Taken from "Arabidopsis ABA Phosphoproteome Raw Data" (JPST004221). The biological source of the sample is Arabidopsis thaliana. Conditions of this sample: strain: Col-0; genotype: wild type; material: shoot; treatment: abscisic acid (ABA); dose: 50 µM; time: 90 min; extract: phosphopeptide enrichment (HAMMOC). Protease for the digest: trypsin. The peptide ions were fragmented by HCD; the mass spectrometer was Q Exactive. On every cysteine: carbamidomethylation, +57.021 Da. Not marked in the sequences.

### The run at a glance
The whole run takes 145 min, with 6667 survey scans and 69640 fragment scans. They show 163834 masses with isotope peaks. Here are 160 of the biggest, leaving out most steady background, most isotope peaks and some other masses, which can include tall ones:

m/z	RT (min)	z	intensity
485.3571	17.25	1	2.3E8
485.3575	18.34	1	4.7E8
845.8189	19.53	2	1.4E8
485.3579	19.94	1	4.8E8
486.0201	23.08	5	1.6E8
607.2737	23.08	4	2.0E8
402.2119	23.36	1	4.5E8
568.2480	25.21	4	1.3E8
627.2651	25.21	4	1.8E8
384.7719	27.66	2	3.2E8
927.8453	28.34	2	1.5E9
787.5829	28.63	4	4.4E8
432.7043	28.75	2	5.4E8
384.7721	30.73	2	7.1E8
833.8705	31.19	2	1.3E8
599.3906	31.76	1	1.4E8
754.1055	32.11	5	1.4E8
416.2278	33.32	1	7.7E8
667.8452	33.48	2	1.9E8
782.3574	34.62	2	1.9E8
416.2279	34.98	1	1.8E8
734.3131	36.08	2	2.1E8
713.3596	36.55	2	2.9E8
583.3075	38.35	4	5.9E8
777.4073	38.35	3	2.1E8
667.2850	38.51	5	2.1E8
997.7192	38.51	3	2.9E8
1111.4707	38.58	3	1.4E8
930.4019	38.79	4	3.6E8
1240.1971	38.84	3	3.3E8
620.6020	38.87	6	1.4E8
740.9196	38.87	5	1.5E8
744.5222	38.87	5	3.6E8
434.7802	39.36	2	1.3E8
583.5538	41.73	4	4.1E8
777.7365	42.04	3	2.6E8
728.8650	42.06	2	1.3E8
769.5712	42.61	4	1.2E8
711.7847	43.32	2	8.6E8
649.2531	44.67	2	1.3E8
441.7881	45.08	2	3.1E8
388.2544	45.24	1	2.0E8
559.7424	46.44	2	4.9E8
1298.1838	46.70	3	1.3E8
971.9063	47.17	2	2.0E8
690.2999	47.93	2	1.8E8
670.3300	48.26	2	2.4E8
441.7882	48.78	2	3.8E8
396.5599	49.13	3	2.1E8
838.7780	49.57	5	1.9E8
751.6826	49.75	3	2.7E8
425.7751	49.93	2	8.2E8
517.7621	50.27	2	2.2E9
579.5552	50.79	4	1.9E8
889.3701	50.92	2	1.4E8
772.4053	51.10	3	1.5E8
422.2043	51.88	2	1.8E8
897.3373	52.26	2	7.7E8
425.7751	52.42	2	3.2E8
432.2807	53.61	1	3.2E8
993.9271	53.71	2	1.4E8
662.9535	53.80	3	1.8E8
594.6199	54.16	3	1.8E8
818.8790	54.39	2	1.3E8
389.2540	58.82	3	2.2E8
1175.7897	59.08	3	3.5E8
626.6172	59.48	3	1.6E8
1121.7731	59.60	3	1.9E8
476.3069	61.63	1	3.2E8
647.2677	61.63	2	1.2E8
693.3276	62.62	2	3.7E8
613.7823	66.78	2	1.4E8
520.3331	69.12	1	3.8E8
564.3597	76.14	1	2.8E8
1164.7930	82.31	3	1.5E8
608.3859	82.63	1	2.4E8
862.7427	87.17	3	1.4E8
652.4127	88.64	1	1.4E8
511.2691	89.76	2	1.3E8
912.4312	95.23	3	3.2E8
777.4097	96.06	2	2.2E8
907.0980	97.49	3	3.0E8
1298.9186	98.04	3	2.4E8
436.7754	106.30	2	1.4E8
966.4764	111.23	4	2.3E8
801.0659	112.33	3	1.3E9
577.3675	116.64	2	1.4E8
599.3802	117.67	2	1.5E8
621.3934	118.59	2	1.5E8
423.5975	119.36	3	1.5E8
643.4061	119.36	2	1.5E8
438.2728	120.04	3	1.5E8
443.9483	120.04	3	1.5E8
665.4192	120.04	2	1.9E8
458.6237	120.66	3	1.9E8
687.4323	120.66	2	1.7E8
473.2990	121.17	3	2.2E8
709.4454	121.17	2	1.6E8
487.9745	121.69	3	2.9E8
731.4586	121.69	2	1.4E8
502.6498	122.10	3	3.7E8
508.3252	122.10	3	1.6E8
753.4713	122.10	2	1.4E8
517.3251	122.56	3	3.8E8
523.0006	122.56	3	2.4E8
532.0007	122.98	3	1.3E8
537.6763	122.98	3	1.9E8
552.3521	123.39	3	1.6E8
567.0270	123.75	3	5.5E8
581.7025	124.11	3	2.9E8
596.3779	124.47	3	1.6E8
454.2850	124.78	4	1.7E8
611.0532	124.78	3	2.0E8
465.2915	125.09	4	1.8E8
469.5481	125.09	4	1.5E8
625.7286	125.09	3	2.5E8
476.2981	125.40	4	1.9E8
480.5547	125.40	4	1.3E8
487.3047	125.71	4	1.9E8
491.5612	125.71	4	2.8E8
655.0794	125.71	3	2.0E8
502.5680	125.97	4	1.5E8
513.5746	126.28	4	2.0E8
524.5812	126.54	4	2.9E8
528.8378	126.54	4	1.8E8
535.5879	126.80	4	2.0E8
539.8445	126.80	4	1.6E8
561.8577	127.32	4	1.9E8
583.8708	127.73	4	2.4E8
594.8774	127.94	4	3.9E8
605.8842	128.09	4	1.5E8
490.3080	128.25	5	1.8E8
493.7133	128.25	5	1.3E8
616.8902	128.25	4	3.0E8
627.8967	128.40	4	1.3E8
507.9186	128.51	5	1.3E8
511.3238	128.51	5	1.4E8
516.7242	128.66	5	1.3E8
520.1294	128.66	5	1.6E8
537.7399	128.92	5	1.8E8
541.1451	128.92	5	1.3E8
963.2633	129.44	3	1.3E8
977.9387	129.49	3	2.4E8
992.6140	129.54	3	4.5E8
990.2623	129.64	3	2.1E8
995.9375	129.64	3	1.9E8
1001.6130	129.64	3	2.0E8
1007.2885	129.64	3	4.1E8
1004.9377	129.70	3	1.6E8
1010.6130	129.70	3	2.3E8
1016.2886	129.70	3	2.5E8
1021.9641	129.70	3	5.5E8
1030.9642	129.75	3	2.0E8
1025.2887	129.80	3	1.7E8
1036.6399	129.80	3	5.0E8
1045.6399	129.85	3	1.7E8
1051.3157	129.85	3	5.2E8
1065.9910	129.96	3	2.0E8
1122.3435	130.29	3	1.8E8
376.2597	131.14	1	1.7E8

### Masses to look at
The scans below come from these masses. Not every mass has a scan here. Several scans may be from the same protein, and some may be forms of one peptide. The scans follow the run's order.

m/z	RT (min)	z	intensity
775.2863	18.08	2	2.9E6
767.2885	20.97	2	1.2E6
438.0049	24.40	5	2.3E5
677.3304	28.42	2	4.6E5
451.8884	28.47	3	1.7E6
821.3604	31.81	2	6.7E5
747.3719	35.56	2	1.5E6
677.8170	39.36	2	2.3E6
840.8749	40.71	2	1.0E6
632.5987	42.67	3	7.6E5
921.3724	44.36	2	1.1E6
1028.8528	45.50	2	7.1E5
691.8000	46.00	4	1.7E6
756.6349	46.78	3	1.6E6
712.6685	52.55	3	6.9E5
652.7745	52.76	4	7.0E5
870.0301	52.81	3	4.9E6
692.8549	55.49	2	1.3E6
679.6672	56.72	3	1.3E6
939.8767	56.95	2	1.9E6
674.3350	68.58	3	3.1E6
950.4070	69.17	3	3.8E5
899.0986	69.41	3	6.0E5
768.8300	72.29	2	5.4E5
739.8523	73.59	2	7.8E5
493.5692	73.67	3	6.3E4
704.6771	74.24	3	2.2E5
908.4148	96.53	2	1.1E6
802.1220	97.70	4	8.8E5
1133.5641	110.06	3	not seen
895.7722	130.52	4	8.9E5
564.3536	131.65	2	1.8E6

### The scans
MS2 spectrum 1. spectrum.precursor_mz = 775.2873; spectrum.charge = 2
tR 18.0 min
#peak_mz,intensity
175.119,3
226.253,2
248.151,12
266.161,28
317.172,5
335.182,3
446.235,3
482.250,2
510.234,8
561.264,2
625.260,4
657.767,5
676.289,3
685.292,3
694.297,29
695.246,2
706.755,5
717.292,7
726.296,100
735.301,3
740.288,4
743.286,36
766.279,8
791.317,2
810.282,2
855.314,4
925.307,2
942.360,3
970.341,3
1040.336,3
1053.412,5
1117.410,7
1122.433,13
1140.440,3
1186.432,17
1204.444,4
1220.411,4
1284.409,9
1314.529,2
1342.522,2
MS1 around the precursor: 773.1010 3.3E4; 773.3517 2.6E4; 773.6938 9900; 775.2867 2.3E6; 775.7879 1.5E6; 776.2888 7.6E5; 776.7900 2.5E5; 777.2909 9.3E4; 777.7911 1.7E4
Potential peptides:
* HKS[Phospho]FDDDDSTM[Oxidation]R 0.99
Annotated peaks:
mz,ion
175.12,y1
510.23,y4
625.26,y5
740.29,y6
855.31,y7
970.34,y8
1117.41,y9
1284.41,y10
706.76,y11²⁺
266.16,b2
810.28,b6
925.31,b7
1040.34,b8
446.24,y4-CH4SO
561.26,y5-CH4SO
676.29,y6-CH4SO
791.32,y7-CH4SO
1053.41,y9-CH4SO
1186.43,y10-H3PO4
1220.41,y10-CH4SO
1314.53,y11-H3PO4
657.77,y11-H3PO4²⁺
248.15,b2-H2O
335.18,b3-H3PO4
482.25,b4-H3PO4
942.36,b8-H3PO4
726.30,parent-H3PO4²⁺
743.29,parent-CH4SO²⁺
766.28,parent-H2O²⁺

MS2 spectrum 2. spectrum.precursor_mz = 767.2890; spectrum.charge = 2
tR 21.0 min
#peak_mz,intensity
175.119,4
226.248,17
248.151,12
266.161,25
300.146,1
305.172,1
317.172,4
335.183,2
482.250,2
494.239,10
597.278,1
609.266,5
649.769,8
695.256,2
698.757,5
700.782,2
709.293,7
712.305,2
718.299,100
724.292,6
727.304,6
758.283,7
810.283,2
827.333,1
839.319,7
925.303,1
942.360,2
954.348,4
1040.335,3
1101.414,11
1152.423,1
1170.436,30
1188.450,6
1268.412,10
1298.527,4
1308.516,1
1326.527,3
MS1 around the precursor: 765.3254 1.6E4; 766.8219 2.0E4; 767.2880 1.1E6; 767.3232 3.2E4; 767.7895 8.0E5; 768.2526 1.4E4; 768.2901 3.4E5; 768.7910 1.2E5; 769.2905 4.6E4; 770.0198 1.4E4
Relative to scan 1, this peptide measures about 16.00 Da lighter. Shared peaks include scan 1's b2, b6, b7, b8 and y1. Moved by the same mass: that scan's y4 to 494.24, y5 to 609.27, y6 to 724.29, y7 to 839.32, y8 to 954.35.
Potential peptides:
* HKS[Phospho]FDDDDSTMR 0.99
Annotated peaks:
mz,ion
175.12,y1
494.24,y4
609.27,y5
724.29,y6
839.32,y7
954.35,y8
1101.41,y9
1268.41,y10
698.76,y11²⁺
266.16,b2
695.26,b5
810.28,b6
925.30,b7
1040.34,b8
1170.44,y10-H3PO4
1298.53,y11-H3PO4
649.77,y11-H3PO4²⁺
248.15,b2-H2O
335.18,b3-H3PO4
482.25,b4-H3PO4
597.28,b5-H3PO4
712.31,b6-H3PO4
827.33,b7-H3PO4
942.36,b8-H3PO4
718.30,parent-H3PO4²⁺
758.28,parent-H2O²⁺

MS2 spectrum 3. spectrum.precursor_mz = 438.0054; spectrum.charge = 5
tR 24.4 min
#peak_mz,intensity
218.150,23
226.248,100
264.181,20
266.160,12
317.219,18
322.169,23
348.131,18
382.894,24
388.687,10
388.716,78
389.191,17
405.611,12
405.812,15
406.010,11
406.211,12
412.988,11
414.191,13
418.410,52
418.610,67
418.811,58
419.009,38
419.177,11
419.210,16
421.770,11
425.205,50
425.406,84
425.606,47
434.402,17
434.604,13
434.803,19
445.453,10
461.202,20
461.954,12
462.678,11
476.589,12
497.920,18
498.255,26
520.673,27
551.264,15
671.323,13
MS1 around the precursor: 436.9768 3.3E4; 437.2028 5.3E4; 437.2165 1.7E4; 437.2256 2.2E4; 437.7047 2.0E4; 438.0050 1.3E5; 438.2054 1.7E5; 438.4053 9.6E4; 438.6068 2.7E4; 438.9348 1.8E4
Potential peptides:
* HKS[Phospho]FDDDDSTM[Oxidation]RKPIVAK 0.80
* HKSFDDDDS[Phospho]TM[Oxidation]RKPIVAK 0.05
Positional isomers that this scan does not fully resolve.
Annotated peaks, assuming the first:
mz,ion
218.15,y2
317.22,y3
264.18,y5²⁺
382.89,y10³⁺
497.92,y13³⁺
266.16,b2
348.13,b5²⁺
520.67,b8²⁺
418.41,parent-H3PO4⁵⁺
425.21,parent-CH4SO⁵⁺
434.40,parent-H2O⁵⁺
434.60,parent-NH3⁵⁺
418.61,parent-H3PO4⁵⁺ isotope
418.81,parent-H3PO4⁵⁺ 2nd isotope
419.01,parent-H3PO4⁵⁺ 3rd isotope
425.41,parent-CH4SO⁵⁺ isotope
425.61,parent-CH4SO⁵⁺ 2nd isotope
434.80,parent-NH3⁵⁺ isotope
498.26,y13³⁺ isotope

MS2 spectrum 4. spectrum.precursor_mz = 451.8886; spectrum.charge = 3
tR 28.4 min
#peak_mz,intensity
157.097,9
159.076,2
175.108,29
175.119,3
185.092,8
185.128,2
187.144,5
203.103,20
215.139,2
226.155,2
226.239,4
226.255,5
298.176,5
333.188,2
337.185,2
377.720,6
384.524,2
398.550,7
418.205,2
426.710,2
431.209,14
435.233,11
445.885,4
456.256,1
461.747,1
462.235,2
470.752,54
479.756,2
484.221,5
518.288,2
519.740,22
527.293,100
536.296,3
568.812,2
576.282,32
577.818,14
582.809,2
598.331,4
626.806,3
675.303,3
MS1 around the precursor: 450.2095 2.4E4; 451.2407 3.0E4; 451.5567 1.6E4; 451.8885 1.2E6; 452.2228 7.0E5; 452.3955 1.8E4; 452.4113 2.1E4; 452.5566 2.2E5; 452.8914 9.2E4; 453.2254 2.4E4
Potential peptides:
* TTLADRPVS[Phospho]ASR 0.95
* TTLADRPVSAS[Phospho]R 0.05
Positional isomers that this scan does not fully resolve.
Annotated peaks, assuming the first:
mz,ion
175.12,y1
333.19,y3
426.71,y7²⁺
484.22,y8²⁺
519.74,y9²⁺
576.28,y10²⁺
384.52,y10³⁺
626.81,y11²⁺
418.21,y11³⁺
203.10,b2
598.33,y6-H3PO4
377.72,y7-H3PO4²⁺
435.23,y8-H3PO4²⁺
470.75,y9-H3PO4²⁺
527.29,y10-H3PO4²⁺
577.82,y11-H3PO4²⁺
185.09,b2-H2O
298.18,b3-H2O
175.11,a2
445.89,parent-H2O³⁺
159.08,AS internal
185.13,LA internal
187.14,TL-CO internal
215.14,TL internal
456.26,LADR internal

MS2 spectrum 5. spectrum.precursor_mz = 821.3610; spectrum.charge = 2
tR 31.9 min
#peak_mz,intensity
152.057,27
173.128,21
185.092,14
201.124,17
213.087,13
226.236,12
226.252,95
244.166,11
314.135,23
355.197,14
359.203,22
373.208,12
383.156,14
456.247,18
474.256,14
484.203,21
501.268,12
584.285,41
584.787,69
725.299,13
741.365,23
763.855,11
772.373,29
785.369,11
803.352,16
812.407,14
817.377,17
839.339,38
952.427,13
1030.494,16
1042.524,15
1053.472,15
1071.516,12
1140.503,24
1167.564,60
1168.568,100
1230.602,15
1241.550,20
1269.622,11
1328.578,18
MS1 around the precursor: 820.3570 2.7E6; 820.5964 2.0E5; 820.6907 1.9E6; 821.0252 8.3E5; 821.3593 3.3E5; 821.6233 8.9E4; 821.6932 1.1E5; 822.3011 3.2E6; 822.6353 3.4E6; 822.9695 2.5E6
Potential peptides:
* DPTSTSTINAQS[Phospho]PSR 0.98
Annotated peaks:
mz,ion
359.20,y3
725.30,y6
839.34,y7
952.43,y8
1053.47,y9
1140.50,y10
1241.55,y11
1328.58,y12
213.09,b2
314.14,b3
741.37,y7-H3PO4
1042.52,y10-H3PO4
1230.60,y12-H3PO4
383.16,b4-H2O
484.20,b5-H2O
785.37,b8-H2O
185.09,a2
772.37,parent-H3PO4²⁺

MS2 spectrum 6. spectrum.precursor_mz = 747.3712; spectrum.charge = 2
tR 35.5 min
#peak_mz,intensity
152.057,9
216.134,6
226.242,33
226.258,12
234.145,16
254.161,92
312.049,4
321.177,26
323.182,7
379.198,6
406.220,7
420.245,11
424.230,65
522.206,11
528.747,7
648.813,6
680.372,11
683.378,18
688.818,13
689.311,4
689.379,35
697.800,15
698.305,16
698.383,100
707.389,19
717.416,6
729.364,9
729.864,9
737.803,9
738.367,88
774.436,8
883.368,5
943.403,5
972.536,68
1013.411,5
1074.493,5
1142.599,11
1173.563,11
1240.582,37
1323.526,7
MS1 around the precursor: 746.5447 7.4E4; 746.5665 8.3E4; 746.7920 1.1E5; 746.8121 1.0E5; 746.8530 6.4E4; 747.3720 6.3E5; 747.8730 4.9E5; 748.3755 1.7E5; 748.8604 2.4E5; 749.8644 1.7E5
Potential peptides:
* RPS[Phospho]TPTGPSIVSSK 0.60
* RPST[Phospho]PTGPSIVSSK 0.35
Positional isomers that this scan does not fully resolve.
Annotated peaks, assuming the first:
mz,ion
234.15,y2
321.18,y3
420.25,y4
717.42,y7
774.44,y8
972.54,y10
1240.58,y12
254.16,b2
522.21,b4
1074.49,b10
1173.56,b11
216.13,y2-H2O
1142.60,y12-H3PO4
323.18,b3-H3PO4
424.23,b4-H3PO4
943.40,b9-H2O
528.75,b10-H2O²⁺
698.38,parent-H3PO4²⁺
738.37,parent-H2O²⁺

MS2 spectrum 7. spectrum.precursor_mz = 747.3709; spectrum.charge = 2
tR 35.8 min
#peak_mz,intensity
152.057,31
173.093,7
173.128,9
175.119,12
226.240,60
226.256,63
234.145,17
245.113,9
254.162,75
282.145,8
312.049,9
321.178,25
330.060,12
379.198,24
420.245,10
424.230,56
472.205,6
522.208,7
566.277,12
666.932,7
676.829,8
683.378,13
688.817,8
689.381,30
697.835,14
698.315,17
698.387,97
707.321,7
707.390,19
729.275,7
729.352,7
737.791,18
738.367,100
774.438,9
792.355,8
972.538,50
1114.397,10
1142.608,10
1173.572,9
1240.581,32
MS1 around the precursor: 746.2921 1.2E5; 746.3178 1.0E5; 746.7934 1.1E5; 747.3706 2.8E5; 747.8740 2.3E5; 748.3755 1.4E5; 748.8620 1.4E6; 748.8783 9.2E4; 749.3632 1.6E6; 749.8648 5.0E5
Potential peptides:
* RPST[Phospho]PTGPSIVSSK 0.55
* RPS[Phospho]TPTGPSIVSSK 0.35
Positional isomers that this scan does not fully resolve.
Annotated peaks, assuming the first:
mz,ion
234.15,y2
321.18,y3
420.25,y4
774.44,y8
972.54,y10
1240.58,y12
254.16,b2
522.21,b4
1173.57,b11
1142.61,y12-H3PO4
424.23,b4-H3PO4
472.21,b9-H2O²⁺
698.39,parent-H3PO4²⁺
738.37,parent-H2O²⁺

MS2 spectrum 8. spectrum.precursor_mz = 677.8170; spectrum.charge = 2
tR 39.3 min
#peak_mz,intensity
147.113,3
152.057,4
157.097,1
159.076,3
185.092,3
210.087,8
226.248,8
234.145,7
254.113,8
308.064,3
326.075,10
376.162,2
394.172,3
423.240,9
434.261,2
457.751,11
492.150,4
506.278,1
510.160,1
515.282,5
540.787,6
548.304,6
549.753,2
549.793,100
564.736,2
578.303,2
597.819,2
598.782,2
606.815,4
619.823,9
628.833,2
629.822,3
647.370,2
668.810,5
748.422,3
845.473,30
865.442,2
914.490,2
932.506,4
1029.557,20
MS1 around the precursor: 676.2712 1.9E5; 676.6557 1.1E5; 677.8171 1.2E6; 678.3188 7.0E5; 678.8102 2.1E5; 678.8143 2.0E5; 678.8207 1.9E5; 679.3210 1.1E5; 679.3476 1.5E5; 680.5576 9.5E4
Potential peptides:
* GTS[Phospho]PSPTVNSLSK 0.99
Annotated peaks:
mz,ion
147.11,y1
234.15,y2
434.26,y4
548.30,y5
647.37,y6
748.42,y7
845.47,y8
423.24,y8²⁺
932.51,y9
1029.56,y10
515.28,y10²⁺
598.78,y11²⁺
159.08,b2
326.08,b3
510.16,b5
914.49,y9-H2O
457.75,y9-H2O²⁺
506.28,y10-H2O²⁺
549.79,y11-H3PO4²⁺
308.06,b3-H2O
492.15,b5-H2O
628.83,parent-H3PO4²⁺
668.81,parent-H2O²⁺
157.10,PS-CO internal
185.09,PS internal

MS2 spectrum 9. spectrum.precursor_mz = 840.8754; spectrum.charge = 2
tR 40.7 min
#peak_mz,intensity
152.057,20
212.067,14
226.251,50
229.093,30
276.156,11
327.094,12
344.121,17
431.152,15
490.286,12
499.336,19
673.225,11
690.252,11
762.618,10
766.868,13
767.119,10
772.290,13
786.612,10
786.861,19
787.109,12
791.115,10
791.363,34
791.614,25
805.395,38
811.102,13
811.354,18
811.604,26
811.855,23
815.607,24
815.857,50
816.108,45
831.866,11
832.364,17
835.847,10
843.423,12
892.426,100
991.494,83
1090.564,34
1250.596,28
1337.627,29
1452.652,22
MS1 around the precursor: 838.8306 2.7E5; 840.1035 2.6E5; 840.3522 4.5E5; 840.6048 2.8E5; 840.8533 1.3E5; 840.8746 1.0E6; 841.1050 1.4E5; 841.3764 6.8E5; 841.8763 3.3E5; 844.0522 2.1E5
Potential peptides:
* NNDSCVVSGEETIEK 0.99
Annotated peaks:
mz,ion
276.16,y2
490.29,y4
805.40,y7
892.43,y8
991.49,y9
1090.56,y10
1250.60,y11
1337.63,y12
1452.65,y13
229.09,b2
344.12,b3
431.15,b4
690.25,b6
212.07,b2-NH3
327.09,b3-NH3
673.23,b6-NH3
772.29,b7-NH3
831.87,parent-H2O²⁺
832.36,parent-NH3²⁺

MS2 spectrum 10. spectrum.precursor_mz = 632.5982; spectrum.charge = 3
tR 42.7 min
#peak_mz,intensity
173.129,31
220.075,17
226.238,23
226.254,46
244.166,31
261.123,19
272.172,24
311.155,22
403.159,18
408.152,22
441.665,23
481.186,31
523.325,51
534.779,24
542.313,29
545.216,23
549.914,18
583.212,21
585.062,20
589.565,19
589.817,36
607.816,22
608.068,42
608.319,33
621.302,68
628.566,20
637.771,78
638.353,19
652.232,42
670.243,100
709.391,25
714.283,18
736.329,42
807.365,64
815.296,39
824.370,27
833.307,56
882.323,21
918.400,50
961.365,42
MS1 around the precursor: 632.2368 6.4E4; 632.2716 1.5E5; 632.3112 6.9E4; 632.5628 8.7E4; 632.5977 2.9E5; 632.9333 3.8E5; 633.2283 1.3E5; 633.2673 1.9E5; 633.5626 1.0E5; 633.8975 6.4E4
Potential peptides:
* SHQDDSYQQADPLS[Phospho]PK 0.99
Annotated peaks:
mz,ion
244.17,y2
621.30,y5
311.16,y5²⁺
736.33,y6
807.37,y7
583.21,b5
670.24,b6
833.31,b7
961.37,b8
481.19,b8²⁺
545.22,b9²⁺
523.33,y5-H3PO4
638.35,y6-H3PO4
709.39,y7-H3PO4
918.40,y8-NH3
652.23,b6-H2O
815.30,b7-H2O
408.15,b7-H2O²⁺

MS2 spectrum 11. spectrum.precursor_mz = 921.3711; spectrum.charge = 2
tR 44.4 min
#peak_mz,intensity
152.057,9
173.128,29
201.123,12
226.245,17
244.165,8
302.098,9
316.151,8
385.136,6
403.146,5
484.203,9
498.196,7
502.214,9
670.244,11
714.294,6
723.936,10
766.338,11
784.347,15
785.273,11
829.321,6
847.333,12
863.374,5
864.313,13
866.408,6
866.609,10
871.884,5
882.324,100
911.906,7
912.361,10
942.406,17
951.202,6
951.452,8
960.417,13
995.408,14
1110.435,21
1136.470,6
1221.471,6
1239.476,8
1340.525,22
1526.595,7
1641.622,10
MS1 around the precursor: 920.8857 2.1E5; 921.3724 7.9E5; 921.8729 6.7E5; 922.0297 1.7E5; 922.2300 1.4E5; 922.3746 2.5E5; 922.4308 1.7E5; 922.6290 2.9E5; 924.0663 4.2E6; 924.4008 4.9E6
Potential peptides: no reliable match

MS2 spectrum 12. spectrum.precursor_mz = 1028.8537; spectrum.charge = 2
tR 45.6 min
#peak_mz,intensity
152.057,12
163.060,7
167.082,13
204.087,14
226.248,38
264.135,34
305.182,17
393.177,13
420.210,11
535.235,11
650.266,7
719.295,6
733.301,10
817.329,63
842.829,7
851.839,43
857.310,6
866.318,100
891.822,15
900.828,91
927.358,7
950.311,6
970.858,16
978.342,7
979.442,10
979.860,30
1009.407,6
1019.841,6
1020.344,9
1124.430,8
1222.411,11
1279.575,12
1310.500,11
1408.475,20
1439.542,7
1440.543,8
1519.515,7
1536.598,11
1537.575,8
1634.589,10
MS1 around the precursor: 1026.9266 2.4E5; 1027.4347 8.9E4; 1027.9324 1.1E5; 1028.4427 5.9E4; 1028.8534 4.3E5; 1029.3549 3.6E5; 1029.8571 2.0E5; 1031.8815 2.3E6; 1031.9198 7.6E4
Potential peptides:
* ASS[Phospho]PPEGEDEFT[Phospho]DDDGTK 0.95
* AS[Phospho]SPPEGEDEFT[Phospho]DDDGTK 0.05
Positional isomers that this scan does not fully resolve.
Annotated peaks, assuming the first:
mz,ion
305.18,y3
420.21,y4
535.24,y5
650.27,y6
978.34,y8
1222.41,y10
1408.48,y12
1634.59,y14
866.32,y15²⁺
950.31,b9
733.30,y7-H3PO4
1009.41,y9-H3PO4
1124.43,y10-H3PO4
1310.50,y12-H3PO4
1439.54,y13-H3PO4
1519.52,y13-H2O
1536.60,y14-H3PO4
817.33,y15-H3PO4²⁺
857.31,y15-H2O²⁺
900.83,y16-H3PO4²⁺
979.86,parent-H3PO4²⁺
1019.84,parent-H2O²⁺
1020.34,parent-NH3²⁺
1440.54,y13-H3PO4 isotope

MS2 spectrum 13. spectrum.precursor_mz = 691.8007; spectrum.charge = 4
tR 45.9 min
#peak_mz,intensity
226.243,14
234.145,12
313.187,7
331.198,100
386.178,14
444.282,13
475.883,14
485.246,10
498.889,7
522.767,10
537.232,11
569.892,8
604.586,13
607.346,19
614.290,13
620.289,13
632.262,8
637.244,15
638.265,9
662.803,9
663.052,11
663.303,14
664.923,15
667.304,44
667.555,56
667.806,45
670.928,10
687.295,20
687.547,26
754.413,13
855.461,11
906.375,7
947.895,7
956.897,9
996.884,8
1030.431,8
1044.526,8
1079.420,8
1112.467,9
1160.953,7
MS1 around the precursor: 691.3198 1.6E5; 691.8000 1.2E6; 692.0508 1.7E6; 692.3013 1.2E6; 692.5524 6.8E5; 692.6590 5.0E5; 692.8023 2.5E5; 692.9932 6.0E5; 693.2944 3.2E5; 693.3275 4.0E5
Potential peptides:
* RGGDVESGKSEHADS[Phospho]DSDTFYIPSK 0.55
* RGGDVESGKSEHADSDS[Phospho]DTFYIPSK 0.40
Positional isomers that this scan does not fully resolve.
Annotated peaks, assuming the first:
mz,ion
234.15,y2
331.20,y3
444.28,y4
607.35,y5
754.41,y6
855.46,y7
386.18,b4
485.25,b5
614.29,b6
620.29,b12²⁺
475.88,b14³⁺
569.89,b16³⁺
637.24,b18³⁺
670.93,b19³⁺
1079.42,b20²⁺
1160.95,b21²⁺
313.19,y3-H2O
906.38,b18-H3PO4²⁺
956.90,b19-H3PO4²⁺
996.88,b19-H2O²⁺
1030.43,b20-H3PO4²⁺
667.30,parent-H3PO4⁴⁺
687.30,parent-H2O⁴⁺
687.55,parent-NH3⁴⁺
667.56,parent-H3PO4⁴⁺ isotope
667.81,parent-H3PO4⁴⁺ 2nd isotope

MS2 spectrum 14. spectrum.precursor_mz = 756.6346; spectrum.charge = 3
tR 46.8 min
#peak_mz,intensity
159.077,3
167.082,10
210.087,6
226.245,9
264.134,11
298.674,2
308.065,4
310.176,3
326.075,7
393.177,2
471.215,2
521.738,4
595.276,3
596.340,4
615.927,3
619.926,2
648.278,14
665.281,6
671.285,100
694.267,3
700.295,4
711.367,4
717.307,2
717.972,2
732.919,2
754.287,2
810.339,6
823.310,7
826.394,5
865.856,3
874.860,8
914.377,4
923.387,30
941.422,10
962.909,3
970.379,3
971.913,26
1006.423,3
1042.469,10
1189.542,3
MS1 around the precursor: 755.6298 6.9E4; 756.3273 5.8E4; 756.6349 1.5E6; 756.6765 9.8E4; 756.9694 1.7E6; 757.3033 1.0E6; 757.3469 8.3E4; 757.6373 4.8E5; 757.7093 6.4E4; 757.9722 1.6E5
Potential peptides:
* ASS[Phospho]PPEGEDEFTDDDGTKYK 0.99
Annotated peaks:
mz,ion
310.18,y2
596.34,y5
298.67,y5²⁺
711.37,y6
826.39,y7
941.42,y8
471.22,y8²⁺
1042.47,y9
521.74,y9²⁺
1189.54,y10
595.28,y10²⁺
717.31,y12²⁺
810.34,y14²⁺
874.86,y15²⁺
923.39,y16²⁺
971.91,y17²⁺
648.28,y17³⁺
159.08,b2
326.08,b3
865.86,y15-H2O²⁺
914.38,y16-H2O²⁺
962.91,y17-H2O²⁺
1006.42,y18-H3PO4²⁺
308.07,b3-H2O

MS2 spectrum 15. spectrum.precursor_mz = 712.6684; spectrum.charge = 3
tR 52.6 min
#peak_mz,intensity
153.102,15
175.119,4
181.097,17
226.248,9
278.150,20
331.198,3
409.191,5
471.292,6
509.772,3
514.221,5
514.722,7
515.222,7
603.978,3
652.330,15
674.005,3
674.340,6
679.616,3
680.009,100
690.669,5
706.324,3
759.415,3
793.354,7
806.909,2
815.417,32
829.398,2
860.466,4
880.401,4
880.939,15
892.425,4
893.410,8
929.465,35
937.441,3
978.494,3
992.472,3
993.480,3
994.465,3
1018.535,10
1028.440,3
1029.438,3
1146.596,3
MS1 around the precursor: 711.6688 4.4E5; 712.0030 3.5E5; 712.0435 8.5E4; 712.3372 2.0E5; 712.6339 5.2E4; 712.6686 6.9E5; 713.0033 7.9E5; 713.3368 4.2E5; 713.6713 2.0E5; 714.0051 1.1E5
Potential peptides:
* T[Phospho]PPMPASEVQGTTCKPQVK 0.99
Annotated peaks:
mz,ion
471.29,y4
759.42,y6
860.47,y7
1018.54,y9
509.77,y9²⁺
1146.60,y10
815.42,y15²⁺
880.94,y16²⁺
929.47,y17²⁺
652.33,y18³⁺
806.91,y15-NH3²⁺
181.10,b2-H3PO4
278.15,b3-H3PO4
409.19,b4-H3PO4
793.35,b8-H3PO4
892.43,b9-H3PO4
680.01,parent-H3PO4³⁺

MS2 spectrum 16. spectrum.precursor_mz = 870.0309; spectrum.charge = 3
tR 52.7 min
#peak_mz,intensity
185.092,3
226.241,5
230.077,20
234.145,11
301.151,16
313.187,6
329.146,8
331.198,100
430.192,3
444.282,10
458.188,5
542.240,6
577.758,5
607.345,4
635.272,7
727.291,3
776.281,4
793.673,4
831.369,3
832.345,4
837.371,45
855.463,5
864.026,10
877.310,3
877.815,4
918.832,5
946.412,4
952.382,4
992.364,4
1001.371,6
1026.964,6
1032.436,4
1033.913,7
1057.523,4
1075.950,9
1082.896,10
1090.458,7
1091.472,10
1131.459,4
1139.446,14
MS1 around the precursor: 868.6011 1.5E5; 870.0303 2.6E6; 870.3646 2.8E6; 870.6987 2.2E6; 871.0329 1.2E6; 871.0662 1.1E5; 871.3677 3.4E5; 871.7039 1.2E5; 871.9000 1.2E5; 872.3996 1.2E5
Potential peptides:
* GGDVESGKSEHADS[Phospho]DSDTFYIPSK 0.98
Annotated peaks:
mz,ion
234.15,y2
331.20,y3
444.28,y4
607.35,y5
855.46,y7
1057.52,y9
1032.44,y18²⁺
1075.95,y19²⁺
793.67,y21³⁺
230.08,b3
329.15,b4
458.19,b5
946.41,b10
542.24,b11²⁺
577.76,b12²⁺
635.27,b13²⁺
776.28,b15²⁺
877.31,b17²⁺
1001.37,b19²⁺
1082.90,b20²⁺
1139.45,b21²⁺
313.19,y3-H2O
1026.96,y19-H3PO4²⁺
1131.46,y20-H2O²⁺
727.29,b15-H3PO4²⁺
918.83,b18-H2O²⁺
952.38,b19-H3PO4²⁺
992.36,b19-H2O²⁺
1033.91,b20-H3PO4²⁺
1090.46,b21-H3PO4²⁺
301.15,a4
430.19,a5
837.37,parent-H3PO4³⁺
864.03,parent-H2O³⁺
185.09,PS internal
877.82,b17²⁺ isotope

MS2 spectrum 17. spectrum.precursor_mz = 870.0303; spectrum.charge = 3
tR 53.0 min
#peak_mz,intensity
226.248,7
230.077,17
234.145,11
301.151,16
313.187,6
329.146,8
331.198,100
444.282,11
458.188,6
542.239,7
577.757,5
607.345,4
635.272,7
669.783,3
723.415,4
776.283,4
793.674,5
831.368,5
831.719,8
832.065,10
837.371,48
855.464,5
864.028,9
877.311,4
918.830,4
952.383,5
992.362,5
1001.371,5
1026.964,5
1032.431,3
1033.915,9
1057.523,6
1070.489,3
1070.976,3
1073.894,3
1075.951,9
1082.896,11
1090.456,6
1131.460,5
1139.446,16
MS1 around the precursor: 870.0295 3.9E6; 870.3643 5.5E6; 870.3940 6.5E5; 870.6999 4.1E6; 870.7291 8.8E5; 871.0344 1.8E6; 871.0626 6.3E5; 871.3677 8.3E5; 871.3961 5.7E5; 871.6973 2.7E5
The same precursor as scan 16 and at about the same time. The peaks in common include scan 16's y3, y4, y5, y7, y9, y18²⁺, y19²⁺ and y21³⁺.
Potential peptides:
* GGDVESGKSEHADS[Phospho]DSDTFYIPSK 0.99
Annotated peaks:
mz,ion
234.15,y2
331.20,y3
444.28,y4
607.35,y5
855.46,y7
1057.52,y9
1032.43,y18²⁺
1075.95,y19²⁺
793.67,y21³⁺
230.08,b3
329.15,b4
458.19,b5
542.24,b11²⁺
577.76,b12²⁺
635.27,b13²⁺
776.28,b15²⁺
877.31,b17²⁺
1001.37,b19²⁺
1082.90,b20²⁺
1139.45,b21²⁺
313.19,y3-H2O
1026.96,y19-H3PO4²⁺
1131.46,y20-H2O²⁺
669.78,b14-H3PO4²⁺
918.83,b18-H2O²⁺
952.38,b19-H3PO4²⁺
992.36,b19-H2O²⁺
1033.92,b20-H3PO4²⁺
1073.89,b20-H2O²⁺
1090.46,b21-H3PO4²⁺
301.15,a4
837.37,parent-H3PO4³⁺
864.03,parent-H2O³⁺

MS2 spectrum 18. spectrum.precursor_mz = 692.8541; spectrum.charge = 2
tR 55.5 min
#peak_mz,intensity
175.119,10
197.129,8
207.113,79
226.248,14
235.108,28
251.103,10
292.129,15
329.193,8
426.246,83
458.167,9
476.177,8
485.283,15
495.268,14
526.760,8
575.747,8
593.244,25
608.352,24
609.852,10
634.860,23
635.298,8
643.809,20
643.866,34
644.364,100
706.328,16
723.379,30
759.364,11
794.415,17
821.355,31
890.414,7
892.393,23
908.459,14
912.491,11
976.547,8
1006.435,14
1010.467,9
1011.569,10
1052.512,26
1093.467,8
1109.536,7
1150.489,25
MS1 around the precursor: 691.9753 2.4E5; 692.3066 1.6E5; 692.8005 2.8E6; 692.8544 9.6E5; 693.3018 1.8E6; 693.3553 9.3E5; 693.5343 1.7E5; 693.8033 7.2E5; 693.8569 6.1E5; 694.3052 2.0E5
Potential peptides:
* KFVSAS[Phospho]SLPVNR 0.35
* KFVSASS[Phospho]LPVNR 0.30
* KFVS[Phospho]ASSLPVNR 0.20
Positional isomers that this scan does not fully resolve.
Annotated peaks, assuming the first:
mz,ion
175.12,y1
485.28,y4
1010.47,y9
1109.54,y10
912.49,y9-H3PO4
1011.57,y10-H3PO4
643.87,parent-H3PO4²⁺

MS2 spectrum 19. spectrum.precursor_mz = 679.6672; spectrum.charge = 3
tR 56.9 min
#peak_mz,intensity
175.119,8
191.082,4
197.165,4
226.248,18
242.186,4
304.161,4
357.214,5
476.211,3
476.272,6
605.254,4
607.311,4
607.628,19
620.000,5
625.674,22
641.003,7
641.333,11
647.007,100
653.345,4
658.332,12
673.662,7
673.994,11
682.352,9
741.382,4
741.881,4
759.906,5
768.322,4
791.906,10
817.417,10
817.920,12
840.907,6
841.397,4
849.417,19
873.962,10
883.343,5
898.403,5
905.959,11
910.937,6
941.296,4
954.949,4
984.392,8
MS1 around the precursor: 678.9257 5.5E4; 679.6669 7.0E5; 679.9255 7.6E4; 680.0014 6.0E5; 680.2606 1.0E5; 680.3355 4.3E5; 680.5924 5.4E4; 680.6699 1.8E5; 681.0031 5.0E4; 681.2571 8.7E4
Potential peptides:
* KLDTSLS[Phospho]M[Oxidation]NLRPPPSER 0.75
* KLDTS[Phospho]LSM[Oxidation]NLRPPPSER 0.20
Positional isomers that this scan does not fully resolve.
Annotated peaks, assuming the first:
mz,ion
175.12,y1
304.16,y2
682.35,y6
476.27,y8²⁺
898.40,y15²⁺
954.95,y16²⁺
242.19,b2
357.21,b3
741.38,y13-H3PO4²⁺
791.91,y14-H3PO4²⁺
849.42,y15-H3PO4²⁺
905.96,y16-H3PO4²⁺
647.01,parent-H3PO4³⁺
658.33,parent-CH4SO³⁺
673.66,parent-H2O³⁺
673.99,parent-NH3³⁺
741.88,y13-H3PO4²⁺ isotope

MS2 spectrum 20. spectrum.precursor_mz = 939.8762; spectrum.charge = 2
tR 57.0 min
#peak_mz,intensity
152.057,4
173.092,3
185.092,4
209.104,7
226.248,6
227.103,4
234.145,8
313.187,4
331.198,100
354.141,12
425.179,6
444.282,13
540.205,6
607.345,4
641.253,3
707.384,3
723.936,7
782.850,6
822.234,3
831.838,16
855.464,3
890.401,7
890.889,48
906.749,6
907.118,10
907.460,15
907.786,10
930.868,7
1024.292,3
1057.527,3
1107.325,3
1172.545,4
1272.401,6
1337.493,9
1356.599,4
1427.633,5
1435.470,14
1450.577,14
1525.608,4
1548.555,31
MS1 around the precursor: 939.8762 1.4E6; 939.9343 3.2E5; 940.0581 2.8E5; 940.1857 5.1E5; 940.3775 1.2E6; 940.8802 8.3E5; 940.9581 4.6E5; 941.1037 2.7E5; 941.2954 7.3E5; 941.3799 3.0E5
Relative to scan 17, the neutral mass is about 729.33 Da lighter. The peaks in common include scan 17's y2, y3, y4, y5, y7 and y9.
Potential peptides:
* SEHADS[Phospho]DSDTFYIPSK 0.99
Annotated peaks:
mz,ion
234.15,y2
331.20,y3
444.28,y4
607.35,y5
855.46,y7
1057.53,y9
1172.55,y10
1525.61,y13
831.84,y14²⁺
354.14,b3
425.18,b4
540.21,b5
822.23,b7
1024.29,b9
1272.40,b11
1435.47,b12
1548.56,b13
313.19,y3-H2O
1356.60,y12-H3PO4
1427.63,y13-H3PO4
782.85,y14-H3PO4²⁺
1107.33,b10-H2O
1337.49,b12-H3PO4
1450.58,b13-H3PO4
890.89,parent-H3PO4²⁺
930.87,parent-H2O²⁺
185.09,PS internal
209.10,HA internal

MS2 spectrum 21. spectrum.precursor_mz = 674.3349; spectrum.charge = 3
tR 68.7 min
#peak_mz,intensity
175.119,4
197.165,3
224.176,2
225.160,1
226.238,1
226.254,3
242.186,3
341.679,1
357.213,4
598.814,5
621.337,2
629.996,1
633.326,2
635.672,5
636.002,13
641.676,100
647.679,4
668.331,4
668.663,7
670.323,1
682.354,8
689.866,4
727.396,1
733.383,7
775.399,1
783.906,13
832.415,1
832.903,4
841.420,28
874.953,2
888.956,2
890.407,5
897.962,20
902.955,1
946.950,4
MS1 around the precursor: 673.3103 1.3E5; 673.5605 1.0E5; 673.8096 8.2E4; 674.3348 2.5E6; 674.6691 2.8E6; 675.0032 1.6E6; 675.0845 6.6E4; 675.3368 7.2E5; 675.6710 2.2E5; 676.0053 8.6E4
Potential peptides:
* KLDTSLS[Phospho]MNLRPPPSER 0.99
Annotated peaks:
mz,ion
175.12,y1
682.35,y6
341.68,y6²⁺
598.81,y10²⁺
890.41,y15²⁺
946.95,y16²⁺
242.19,b2
357.21,b3
670.32,b11²⁺
633.33,y11-H3PO4²⁺
689.87,y12-H3PO4²⁺
733.38,y13-H3PO4²⁺
783.91,y14-H3PO4²⁺
841.42,y15-H3PO4²⁺
897.96,y16-H3PO4²⁺
224.18,b2-H2O
225.16,b2-NH3
727.40,b7-H3PO4
621.34,b11-H3PO4²⁺
874.95,b16-H3PO4²⁺
641.68,parent-H3PO4³⁺
668.33,parent-H2O³⁺
668.66,parent-NH3³⁺

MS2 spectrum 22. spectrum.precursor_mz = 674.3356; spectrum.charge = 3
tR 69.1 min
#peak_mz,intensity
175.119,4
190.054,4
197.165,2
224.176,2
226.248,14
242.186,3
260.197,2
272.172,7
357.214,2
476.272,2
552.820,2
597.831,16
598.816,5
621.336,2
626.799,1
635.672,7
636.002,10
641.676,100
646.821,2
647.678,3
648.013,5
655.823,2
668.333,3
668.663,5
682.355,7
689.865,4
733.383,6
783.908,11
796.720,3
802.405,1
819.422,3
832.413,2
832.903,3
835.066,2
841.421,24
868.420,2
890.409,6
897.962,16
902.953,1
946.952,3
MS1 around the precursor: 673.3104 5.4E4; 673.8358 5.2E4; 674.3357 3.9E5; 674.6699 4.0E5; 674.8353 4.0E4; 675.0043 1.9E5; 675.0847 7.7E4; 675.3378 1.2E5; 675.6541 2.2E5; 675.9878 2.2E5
Same precursor as scan 21 and at about the same time. Recurring here: scan 21's b2, b3, y1, y6, y10²⁺, y15²⁺ and y16²⁺.
Potential peptides:
* KLDTSLS[Phospho]MNLRPPPSER 0.90
* KLDTS[Phospho]LSMNLRPPPSER 0.05
Positional isomers that this scan does not fully resolve.
Annotated peaks, assuming the first:
mz,ion
175.12,y1
682.36,y6
476.27,y8²⁺
598.82,y10²⁺
832.90,y14²⁺
890.41,y15²⁺
946.95,y16²⁺
242.19,b2
357.21,b3
689.87,y12-H3PO4²⁺
733.38,y13-H3PO4²⁺
783.91,y14-H3PO4²⁺
841.42,y15-H3PO4²⁺
897.96,y16-H3PO4²⁺
224.18,b2-H2O
621.34,b11-H3PO4²⁺
641.68,parent-H3PO4³⁺
668.33,parent-H2O³⁺
668.66,parent-NH3³⁺

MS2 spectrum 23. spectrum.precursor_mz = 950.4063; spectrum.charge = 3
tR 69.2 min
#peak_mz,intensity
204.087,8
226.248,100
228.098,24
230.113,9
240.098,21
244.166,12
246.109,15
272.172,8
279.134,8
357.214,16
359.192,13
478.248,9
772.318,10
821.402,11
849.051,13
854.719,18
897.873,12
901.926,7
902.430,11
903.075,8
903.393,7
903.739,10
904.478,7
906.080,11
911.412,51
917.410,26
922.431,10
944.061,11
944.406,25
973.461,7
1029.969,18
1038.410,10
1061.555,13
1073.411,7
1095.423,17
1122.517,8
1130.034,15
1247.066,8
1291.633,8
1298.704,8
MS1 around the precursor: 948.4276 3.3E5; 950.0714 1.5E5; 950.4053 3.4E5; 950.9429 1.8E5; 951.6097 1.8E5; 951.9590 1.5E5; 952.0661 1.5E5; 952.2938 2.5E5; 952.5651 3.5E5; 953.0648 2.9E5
Potential peptides:
* S[Phospho]TSSM[Oxidation]SINTHYHDTESAAEAATELAK picked at isotope +1 0.65
* STS[Phospho]SM[Oxidation]SINTHYHDTESAAEAATELAK picked at isotope +1 0.15
* ST[Phospho]SSM[Oxidation]SINTHYHDTESAAEAATELAK picked at isotope +1 0.05
Positional isomers that this scan does not fully resolve.
Annotated peaks, assuming the first:
mz,ion
1061.56,y11
1291.63,y13
922.43,y17²⁺
1029.97,y19²⁺
1130.03,y21²⁺
1247.07,y23²⁺
1073.41,b19²⁺
917.41,parent-H3PO4³⁺
944.06,parent-H2O³⁺
944.41,parent-NH3³⁺
230.11,SAA internal

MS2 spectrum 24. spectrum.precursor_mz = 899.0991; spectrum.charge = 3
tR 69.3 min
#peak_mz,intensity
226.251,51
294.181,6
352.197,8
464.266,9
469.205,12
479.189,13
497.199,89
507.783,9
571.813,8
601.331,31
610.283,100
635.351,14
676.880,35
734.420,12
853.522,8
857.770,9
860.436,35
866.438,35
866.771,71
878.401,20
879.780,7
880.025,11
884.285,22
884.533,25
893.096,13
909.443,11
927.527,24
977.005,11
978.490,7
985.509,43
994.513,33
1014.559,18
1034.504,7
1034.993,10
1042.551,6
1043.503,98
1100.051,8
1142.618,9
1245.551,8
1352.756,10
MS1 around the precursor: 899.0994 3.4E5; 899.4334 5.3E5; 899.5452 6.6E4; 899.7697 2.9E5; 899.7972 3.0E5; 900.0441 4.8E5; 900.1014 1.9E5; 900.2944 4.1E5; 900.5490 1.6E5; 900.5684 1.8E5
Potential peptides:
* [Acetyl]-TDTHIPGNPNSS[Phospho]PIQSPTKPESLR 0.70
* [Acetyl]-TDTHIPGNPNS[Phospho]SPIQSPTKPESLR 0.20
Positional isomers that this scan does not fully resolve.
Annotated peaks, assuming the first:
mz,ion
601.33,y5
927.53,y8
464.27,y8²⁺
1014.56,y9
507.78,y9²⁺
1142.62,y10
571.81,y10²⁺
1352.76,y12
676.88,y12²⁺
909.44,y16²⁺
1043.50,y19²⁺
1100.05,y20²⁺
497.20,b4
610.28,b5
878.40,b8
994.51,y19-H3PO4²⁺
1034.50,y19-H2O²⁺
1034.99,y19-NH3²⁺
479.19,b4-H2O
1245.55,b12-H3PO4
469.21,a4
866.44,parent-H3PO4³⁺
893.10,parent-H2O³⁺
352.20,THI internal
866.77,parent-H3PO4³⁺ isotope

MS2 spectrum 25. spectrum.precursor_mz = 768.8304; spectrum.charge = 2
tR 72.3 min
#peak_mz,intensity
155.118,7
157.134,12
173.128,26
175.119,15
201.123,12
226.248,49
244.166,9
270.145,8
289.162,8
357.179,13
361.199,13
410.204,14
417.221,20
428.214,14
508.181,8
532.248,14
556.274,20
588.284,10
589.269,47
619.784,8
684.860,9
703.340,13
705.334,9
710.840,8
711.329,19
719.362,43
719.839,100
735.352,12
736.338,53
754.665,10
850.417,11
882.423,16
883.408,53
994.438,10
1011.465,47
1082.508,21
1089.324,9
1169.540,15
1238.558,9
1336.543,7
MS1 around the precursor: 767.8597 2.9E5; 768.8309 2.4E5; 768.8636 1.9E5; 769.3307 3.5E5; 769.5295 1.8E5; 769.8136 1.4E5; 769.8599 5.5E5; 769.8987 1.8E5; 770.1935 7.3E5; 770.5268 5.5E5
Potential peptides:
* SLS[Phospho]SASTILAPDS[Phospho]K 0.80
Annotated peaks:
mz,ion
1082.51,y10
1169.54,y11
1336.54,y12
201.12,b2
1011.47,b10
994.44,y9-NH3
1238.56,y12-H3PO4
619.78,y12-H3PO4²⁺
270.15,b3-H3PO4
357.18,b4-H3PO4
428.21,b5-H3PO4
508.18,b5-H2O
173.13,a2
719.84,parent-H3PO4²⁺

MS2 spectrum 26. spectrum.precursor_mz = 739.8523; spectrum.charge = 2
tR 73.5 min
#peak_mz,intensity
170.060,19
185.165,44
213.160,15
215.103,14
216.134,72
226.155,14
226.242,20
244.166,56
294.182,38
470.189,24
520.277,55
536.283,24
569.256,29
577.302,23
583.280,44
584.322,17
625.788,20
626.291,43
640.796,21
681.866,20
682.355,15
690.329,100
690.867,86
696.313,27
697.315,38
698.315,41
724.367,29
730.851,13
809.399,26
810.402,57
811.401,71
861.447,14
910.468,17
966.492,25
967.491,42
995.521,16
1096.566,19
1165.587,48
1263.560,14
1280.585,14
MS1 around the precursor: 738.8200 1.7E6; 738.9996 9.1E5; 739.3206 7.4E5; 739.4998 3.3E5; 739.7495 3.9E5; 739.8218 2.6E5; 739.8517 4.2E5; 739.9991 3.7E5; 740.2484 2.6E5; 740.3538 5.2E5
Potential peptides:
* SKS[Phospho]TGTIGFPEFK 0.95
Annotated peaks:
mz,ion
294.18,y2
520.28,y4
724.37,y6
995.52,y9
1096.57,y10
1263.56,y11
216.13,b2
1165.59,y11-H3PO4
861.45,b9-H3PO4
690.87,parent-H3PO4²⁺
730.85,parent-H2O²⁺

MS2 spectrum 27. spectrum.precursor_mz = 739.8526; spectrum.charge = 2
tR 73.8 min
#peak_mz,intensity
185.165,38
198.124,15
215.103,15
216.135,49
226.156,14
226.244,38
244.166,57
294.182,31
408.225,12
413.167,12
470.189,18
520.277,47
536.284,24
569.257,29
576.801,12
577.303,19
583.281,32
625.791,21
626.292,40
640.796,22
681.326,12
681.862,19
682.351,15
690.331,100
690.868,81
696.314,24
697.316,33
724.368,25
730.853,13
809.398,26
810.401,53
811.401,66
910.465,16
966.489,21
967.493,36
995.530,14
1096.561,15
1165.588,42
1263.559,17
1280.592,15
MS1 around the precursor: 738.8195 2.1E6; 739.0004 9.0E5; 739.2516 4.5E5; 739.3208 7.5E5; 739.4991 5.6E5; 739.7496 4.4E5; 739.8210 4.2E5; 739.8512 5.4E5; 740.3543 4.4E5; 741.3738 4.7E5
Same precursor as scan 26 and at about the same time. Shared peaks include that scan's b2, y2, y4, y6, y9, y10 and y11.
Potential peptides:
* SKS[Phospho]TGTIGFPEFK 0.95
Annotated peaks:
mz,ion
294.18,y2
520.28,y4
724.37,y6
995.53,y9
1096.56,y10
1263.56,y11
216.14,b2
1165.59,y11-H3PO4
198.12,b2-H2O
690.87,parent-H3PO4²⁺
730.85,parent-H2O²⁺

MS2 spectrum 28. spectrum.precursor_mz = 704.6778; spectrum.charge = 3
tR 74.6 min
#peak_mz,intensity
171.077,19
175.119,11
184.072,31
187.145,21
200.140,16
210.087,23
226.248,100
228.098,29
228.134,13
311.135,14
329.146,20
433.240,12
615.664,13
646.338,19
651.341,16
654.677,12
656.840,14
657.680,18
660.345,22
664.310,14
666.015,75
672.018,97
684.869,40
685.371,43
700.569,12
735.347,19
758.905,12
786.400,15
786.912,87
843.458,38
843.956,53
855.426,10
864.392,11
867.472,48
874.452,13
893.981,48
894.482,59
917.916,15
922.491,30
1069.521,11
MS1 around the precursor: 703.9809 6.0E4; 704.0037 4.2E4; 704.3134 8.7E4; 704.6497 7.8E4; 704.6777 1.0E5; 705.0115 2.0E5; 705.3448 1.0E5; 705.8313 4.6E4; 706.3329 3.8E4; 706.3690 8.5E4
Potential peptides:
* S[Phospho]TGTIGFPEFKPTRPGPDK 0.75
* ST[Phospho]GTIGFPEFKPTRPGPDK 0.10
Positional isomers that this scan does not fully resolve.
Annotated peaks, assuming the first:
mz,ion
867.47,y8
684.87,y12²⁺
786.91,y14²⁺
843.46,y15²⁺
893.98,y16²⁺
922.49,y17²⁺
171.08,b2-H3PO4
228.10,b3-H3PO4
329.15,b4-H3PO4
672.02,parent-H3PO4³⁺
685.37,y12²⁺ isotope
843.96,y15²⁺ isotope
894.48,y16²⁺ isotope

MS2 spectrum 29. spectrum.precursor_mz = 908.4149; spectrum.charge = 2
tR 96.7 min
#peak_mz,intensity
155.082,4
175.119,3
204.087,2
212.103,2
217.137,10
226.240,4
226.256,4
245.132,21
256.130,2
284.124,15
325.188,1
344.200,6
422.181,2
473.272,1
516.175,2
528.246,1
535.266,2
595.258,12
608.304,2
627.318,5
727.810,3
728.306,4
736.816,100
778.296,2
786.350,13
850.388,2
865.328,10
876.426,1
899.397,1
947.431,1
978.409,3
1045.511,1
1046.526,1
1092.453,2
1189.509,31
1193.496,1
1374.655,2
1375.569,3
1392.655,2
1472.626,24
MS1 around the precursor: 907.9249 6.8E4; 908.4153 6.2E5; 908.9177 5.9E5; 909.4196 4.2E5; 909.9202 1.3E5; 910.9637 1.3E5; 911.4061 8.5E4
Potential peptides:
* MLVPGEPNISY[Phospho]ICSR 0.95
Annotated peaks:
mz,ion
175.12,y1
422.18,y3
535.27,y4
778.30,y5
865.33,y6
978.41,y7
1092.45,y8
1189.51,y9
595.26,y9²⁺
1375.57,y11
1472.63,y12
736.82,y12²⁺
786.35,y13²⁺
245.13,b2
344.20,b3
627.32,b6
727.81,y12-H2O²⁺
728.31,y12-NH3²⁺
217.14,a2
155.08,PG internal
212.10,PN internal
284.12,PGE internal
325.19,PNI internal
608.30,PGEPNI internal

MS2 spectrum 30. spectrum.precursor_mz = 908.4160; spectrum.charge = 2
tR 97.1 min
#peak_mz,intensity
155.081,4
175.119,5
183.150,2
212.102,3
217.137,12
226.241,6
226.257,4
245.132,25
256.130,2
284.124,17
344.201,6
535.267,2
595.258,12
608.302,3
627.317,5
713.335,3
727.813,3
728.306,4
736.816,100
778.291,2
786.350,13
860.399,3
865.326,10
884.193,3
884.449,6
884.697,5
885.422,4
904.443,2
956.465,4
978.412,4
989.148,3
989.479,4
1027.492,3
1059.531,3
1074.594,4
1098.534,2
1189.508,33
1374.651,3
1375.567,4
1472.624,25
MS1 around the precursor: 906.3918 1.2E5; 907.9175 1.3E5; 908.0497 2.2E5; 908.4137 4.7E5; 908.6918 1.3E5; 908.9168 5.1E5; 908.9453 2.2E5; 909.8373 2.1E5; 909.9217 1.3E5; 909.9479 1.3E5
The same precursor as scan 29 and at about the same time. Shared peaks include that scan's y6, y7, y9, y9²⁺, y11, y12, y12²⁺ and y13²⁺.
Potential peptides:
* MLVPGEPNISY[Phospho]ICSR 0.85
* MLVPGEPNISYICS[Phospho]R 0.05
* MLVPGEPNIS[Phospho]YICSR 0.05
Positional isomers that this scan does not fully resolve.
Annotated peaks, assuming the first:
mz,ion
175.12,y1
535.27,y4
778.29,y5
865.33,y6
978.41,y7
1189.51,y9
595.26,y9²⁺
1375.57,y11
1472.62,y12
736.82,y12²⁺
786.35,y13²⁺
245.13,b2
344.20,b3
627.32,b6
727.81,y12-H2O²⁺
728.31,y12-NH3²⁺
217.14,a2
155.08,PG internal
212.10,PN internal
284.12,PGE internal
608.30,PGEPNI internal

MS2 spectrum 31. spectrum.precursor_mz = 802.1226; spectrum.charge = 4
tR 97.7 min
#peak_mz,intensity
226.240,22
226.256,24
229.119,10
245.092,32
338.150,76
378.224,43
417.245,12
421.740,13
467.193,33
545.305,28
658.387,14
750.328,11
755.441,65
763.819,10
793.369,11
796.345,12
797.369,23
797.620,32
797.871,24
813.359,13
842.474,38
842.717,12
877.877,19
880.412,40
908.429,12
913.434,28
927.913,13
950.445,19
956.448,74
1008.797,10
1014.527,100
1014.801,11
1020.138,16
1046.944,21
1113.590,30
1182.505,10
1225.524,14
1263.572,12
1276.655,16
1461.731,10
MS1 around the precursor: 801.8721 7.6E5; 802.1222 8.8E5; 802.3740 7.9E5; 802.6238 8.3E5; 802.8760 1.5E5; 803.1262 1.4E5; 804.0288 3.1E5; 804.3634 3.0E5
Potential peptides: no peptide assigned

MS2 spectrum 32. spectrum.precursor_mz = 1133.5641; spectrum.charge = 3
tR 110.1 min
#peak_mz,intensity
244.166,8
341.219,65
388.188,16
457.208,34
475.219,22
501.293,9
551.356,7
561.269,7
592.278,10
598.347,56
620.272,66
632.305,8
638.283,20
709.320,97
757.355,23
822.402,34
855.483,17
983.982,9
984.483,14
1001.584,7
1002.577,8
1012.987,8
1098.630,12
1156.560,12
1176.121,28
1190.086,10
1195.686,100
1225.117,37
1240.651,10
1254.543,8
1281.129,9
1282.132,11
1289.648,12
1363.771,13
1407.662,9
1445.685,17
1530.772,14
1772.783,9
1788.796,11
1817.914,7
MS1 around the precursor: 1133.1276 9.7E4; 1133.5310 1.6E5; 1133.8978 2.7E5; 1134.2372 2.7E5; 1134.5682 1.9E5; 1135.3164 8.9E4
Potential peptides:
* [Gln->pyro-Glu]-QLYSYALQPSYAAAASTVS[Phospho]PAPPPPQQPLPPK 0.85
Annotated peaks:
mz,ion
244.17,y2
341.22,y3
551.36,y5
1001.58,y9
501.29,y9²⁺
1098.63,y10
1195.69,y11
598.35,y11²⁺
1363.77,y13
1530.77,y14
1817.91,y17
1225.12,y24²⁺
388.19,b3
475.22,b4
638.28,b5
709.32,b6
822.40,b7
1176.12,y24-H3PO4²⁺
457.21,b4-H2O
620.27,b5-H2O
561.27,PSYAAA internal

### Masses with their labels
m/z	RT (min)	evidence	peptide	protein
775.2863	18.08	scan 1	HKS[Phospho]FDDDDSTM[Oxidation]R	SRF7
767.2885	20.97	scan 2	HKS[Phospho]FDDDDSTMR	SRF7
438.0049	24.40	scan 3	HKS[Phospho]FDDDDSTM[Oxidation]RKPIVAK (site uncertain)	SRF7
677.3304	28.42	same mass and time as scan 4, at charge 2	TTLADRPVS[Phospho]ASR (site uncertain)	Flocculation FLO11-like protein (A0A384L0R7)
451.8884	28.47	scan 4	TTLADRPVS[Phospho]ASR (site uncertain)	Flocculation FLO11-like protein (A0A384L0R7)
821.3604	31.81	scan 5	DPTSTSTINAQS[Phospho]PSR	hypothetical protein (A0A7G2FGE0)
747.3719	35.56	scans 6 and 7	RPS[Phospho]TPTGPSIVSSK (site uncertain)	Flocculation FLO11-like protein (A0A384L0R7)
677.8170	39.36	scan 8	GTS[Phospho]PSPTVNSLSK	Flocculation FLO11-like protein (A0A384L0R7)
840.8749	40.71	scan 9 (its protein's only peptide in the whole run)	NNDSCVVSGEETIEK	Mitochondrial import inner membrane translocase subunit TIM50 (Q9LRQ0) (rests on one peptide)
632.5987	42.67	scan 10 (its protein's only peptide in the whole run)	SHQDDSYQQADPLS[Phospho]PK	Myotubularin-like protein (F4I397) (rests on one peptide)
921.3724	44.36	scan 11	no label	-
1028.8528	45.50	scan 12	ASS[Phospho]PPEGEDEFT[Phospho]DDDGTK (site uncertain)	hypothetical protein (A0A7G2FEZ6)
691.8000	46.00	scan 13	RGGDVESGKSEHADS[Phospho]DSDTFYIPSK (site uncertain)	ACA8
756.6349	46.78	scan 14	ASS[Phospho]PPEGEDEFTDDDGTKYK	hypothetical protein (A0A7G2FEZ6)
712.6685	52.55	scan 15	T[Phospho]PPMPASEVQGTTCKPQVK	hypothetical protein (A0A7G2FGE0)
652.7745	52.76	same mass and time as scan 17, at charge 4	GGDVESGKSEHADS[Phospho]DSDTFYIPSK	ACA8
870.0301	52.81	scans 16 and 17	GGDVESGKSEHADS[Phospho]DSDTFYIPSK	ACA8
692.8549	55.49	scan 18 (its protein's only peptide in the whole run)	KFVSAS[Phospho]SLPVNR (site uncertain)	ISTL3 (rests on one peptide)
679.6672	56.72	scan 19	KLDTSLS[Phospho]M[Oxidation]NLRPPPSER (site uncertain)	SRF7
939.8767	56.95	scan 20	SEHADS[Phospho]DSDTFYIPSK	ACA8
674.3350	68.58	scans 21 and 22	KLDTSLS[Phospho]MNLRPPPSER	SRF7
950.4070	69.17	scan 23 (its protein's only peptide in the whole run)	S[Phospho]TSSM[Oxidation]SINTHYHDTESAAEAATELAK picked at isotope +1 (site uncertain)	ISTL3 (rests on one peptide)
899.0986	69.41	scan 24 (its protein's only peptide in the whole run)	[Acetyl]-TDTHIPGNPNSS[Phospho]PIQSPTKPESLR (site uncertain)	GK3 (rests on one peptide)
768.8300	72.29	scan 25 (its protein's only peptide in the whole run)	SLS[Phospho]SASTILAPDS[Phospho]K (uncertain)	Pentatricopeptide repeat-containing protein At1g61870, mitochondrial (A0A654EK76), if the peptide is right (rests on one peptide)
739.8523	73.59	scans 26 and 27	SKS[Phospho]TGTIGFPEFK	ROPGAP3
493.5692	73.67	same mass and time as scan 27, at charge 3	SKS[Phospho]TGTIGFPEFK	ROPGAP3
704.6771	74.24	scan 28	S[Phospho]TGTIGFPEFKPTRPGPDK (site uncertain)	ROPGAP3
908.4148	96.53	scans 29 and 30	MLVPGEPNISY[Phospho]ICSR	ASK8
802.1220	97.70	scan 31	no label	-
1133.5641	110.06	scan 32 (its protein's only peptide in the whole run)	[Gln->pyro-Glu]-QLYSYALQPSYAAAASTVS[Phospho]PAPPPPQQPLPPK	HUA1 (rests on one peptide)
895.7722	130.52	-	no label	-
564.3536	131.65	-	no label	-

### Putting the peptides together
- Scans 1, 2, 3, 19, 21 and 22: 3 peptides of Protein STRUBBELIG-RECEPTOR FAMILY 7 (SRF7, Q9LUL4). These scans cover residues 360-394 of its 717 residues.
- Scans 4, 6, 7 and 8: 3 peptides of Flocculation FLO11-like protein (AXX17_At3g08590, A0A384L0R7). These scans cover residues 247-260, 265-277 and 313-324 of its 541 residues.
- Scans 5 and 15: 2 peptides of hypothetical protein (AT9943_LOCUS21182, A0A7G2FGE0). These scans cover residues 31-49 and 802-816 of its 1193 residues.
- Scans 12 and 14: 2 peptides of hypothetical protein (AT9943_LOCUS19289, A0A7G2FEZ6). These scans cover residues 154-173 of its 1553 residues.
- Scans 13, 16, 17 and 20: 3 peptides of Calcium-transporting ATPase 8, plasma membrane-type (ACA8, Q9LF79). These scans cover residues 13-37 of its 1074 residues.
- Scans 18 and 23: 2 peptides of Regulator of Vps4 activity in the MVB pathway protein (ISTL3, F4JNS8). These scans cover residues 219-230 and 246-271 of its 466 residues.
- Scans 26, 27 and 28: 2 peptides of Rho GTPase-activating protein 3 (ROPGAP3, Q8GYY5). These scans cover residues 7-27 of its 455 residues.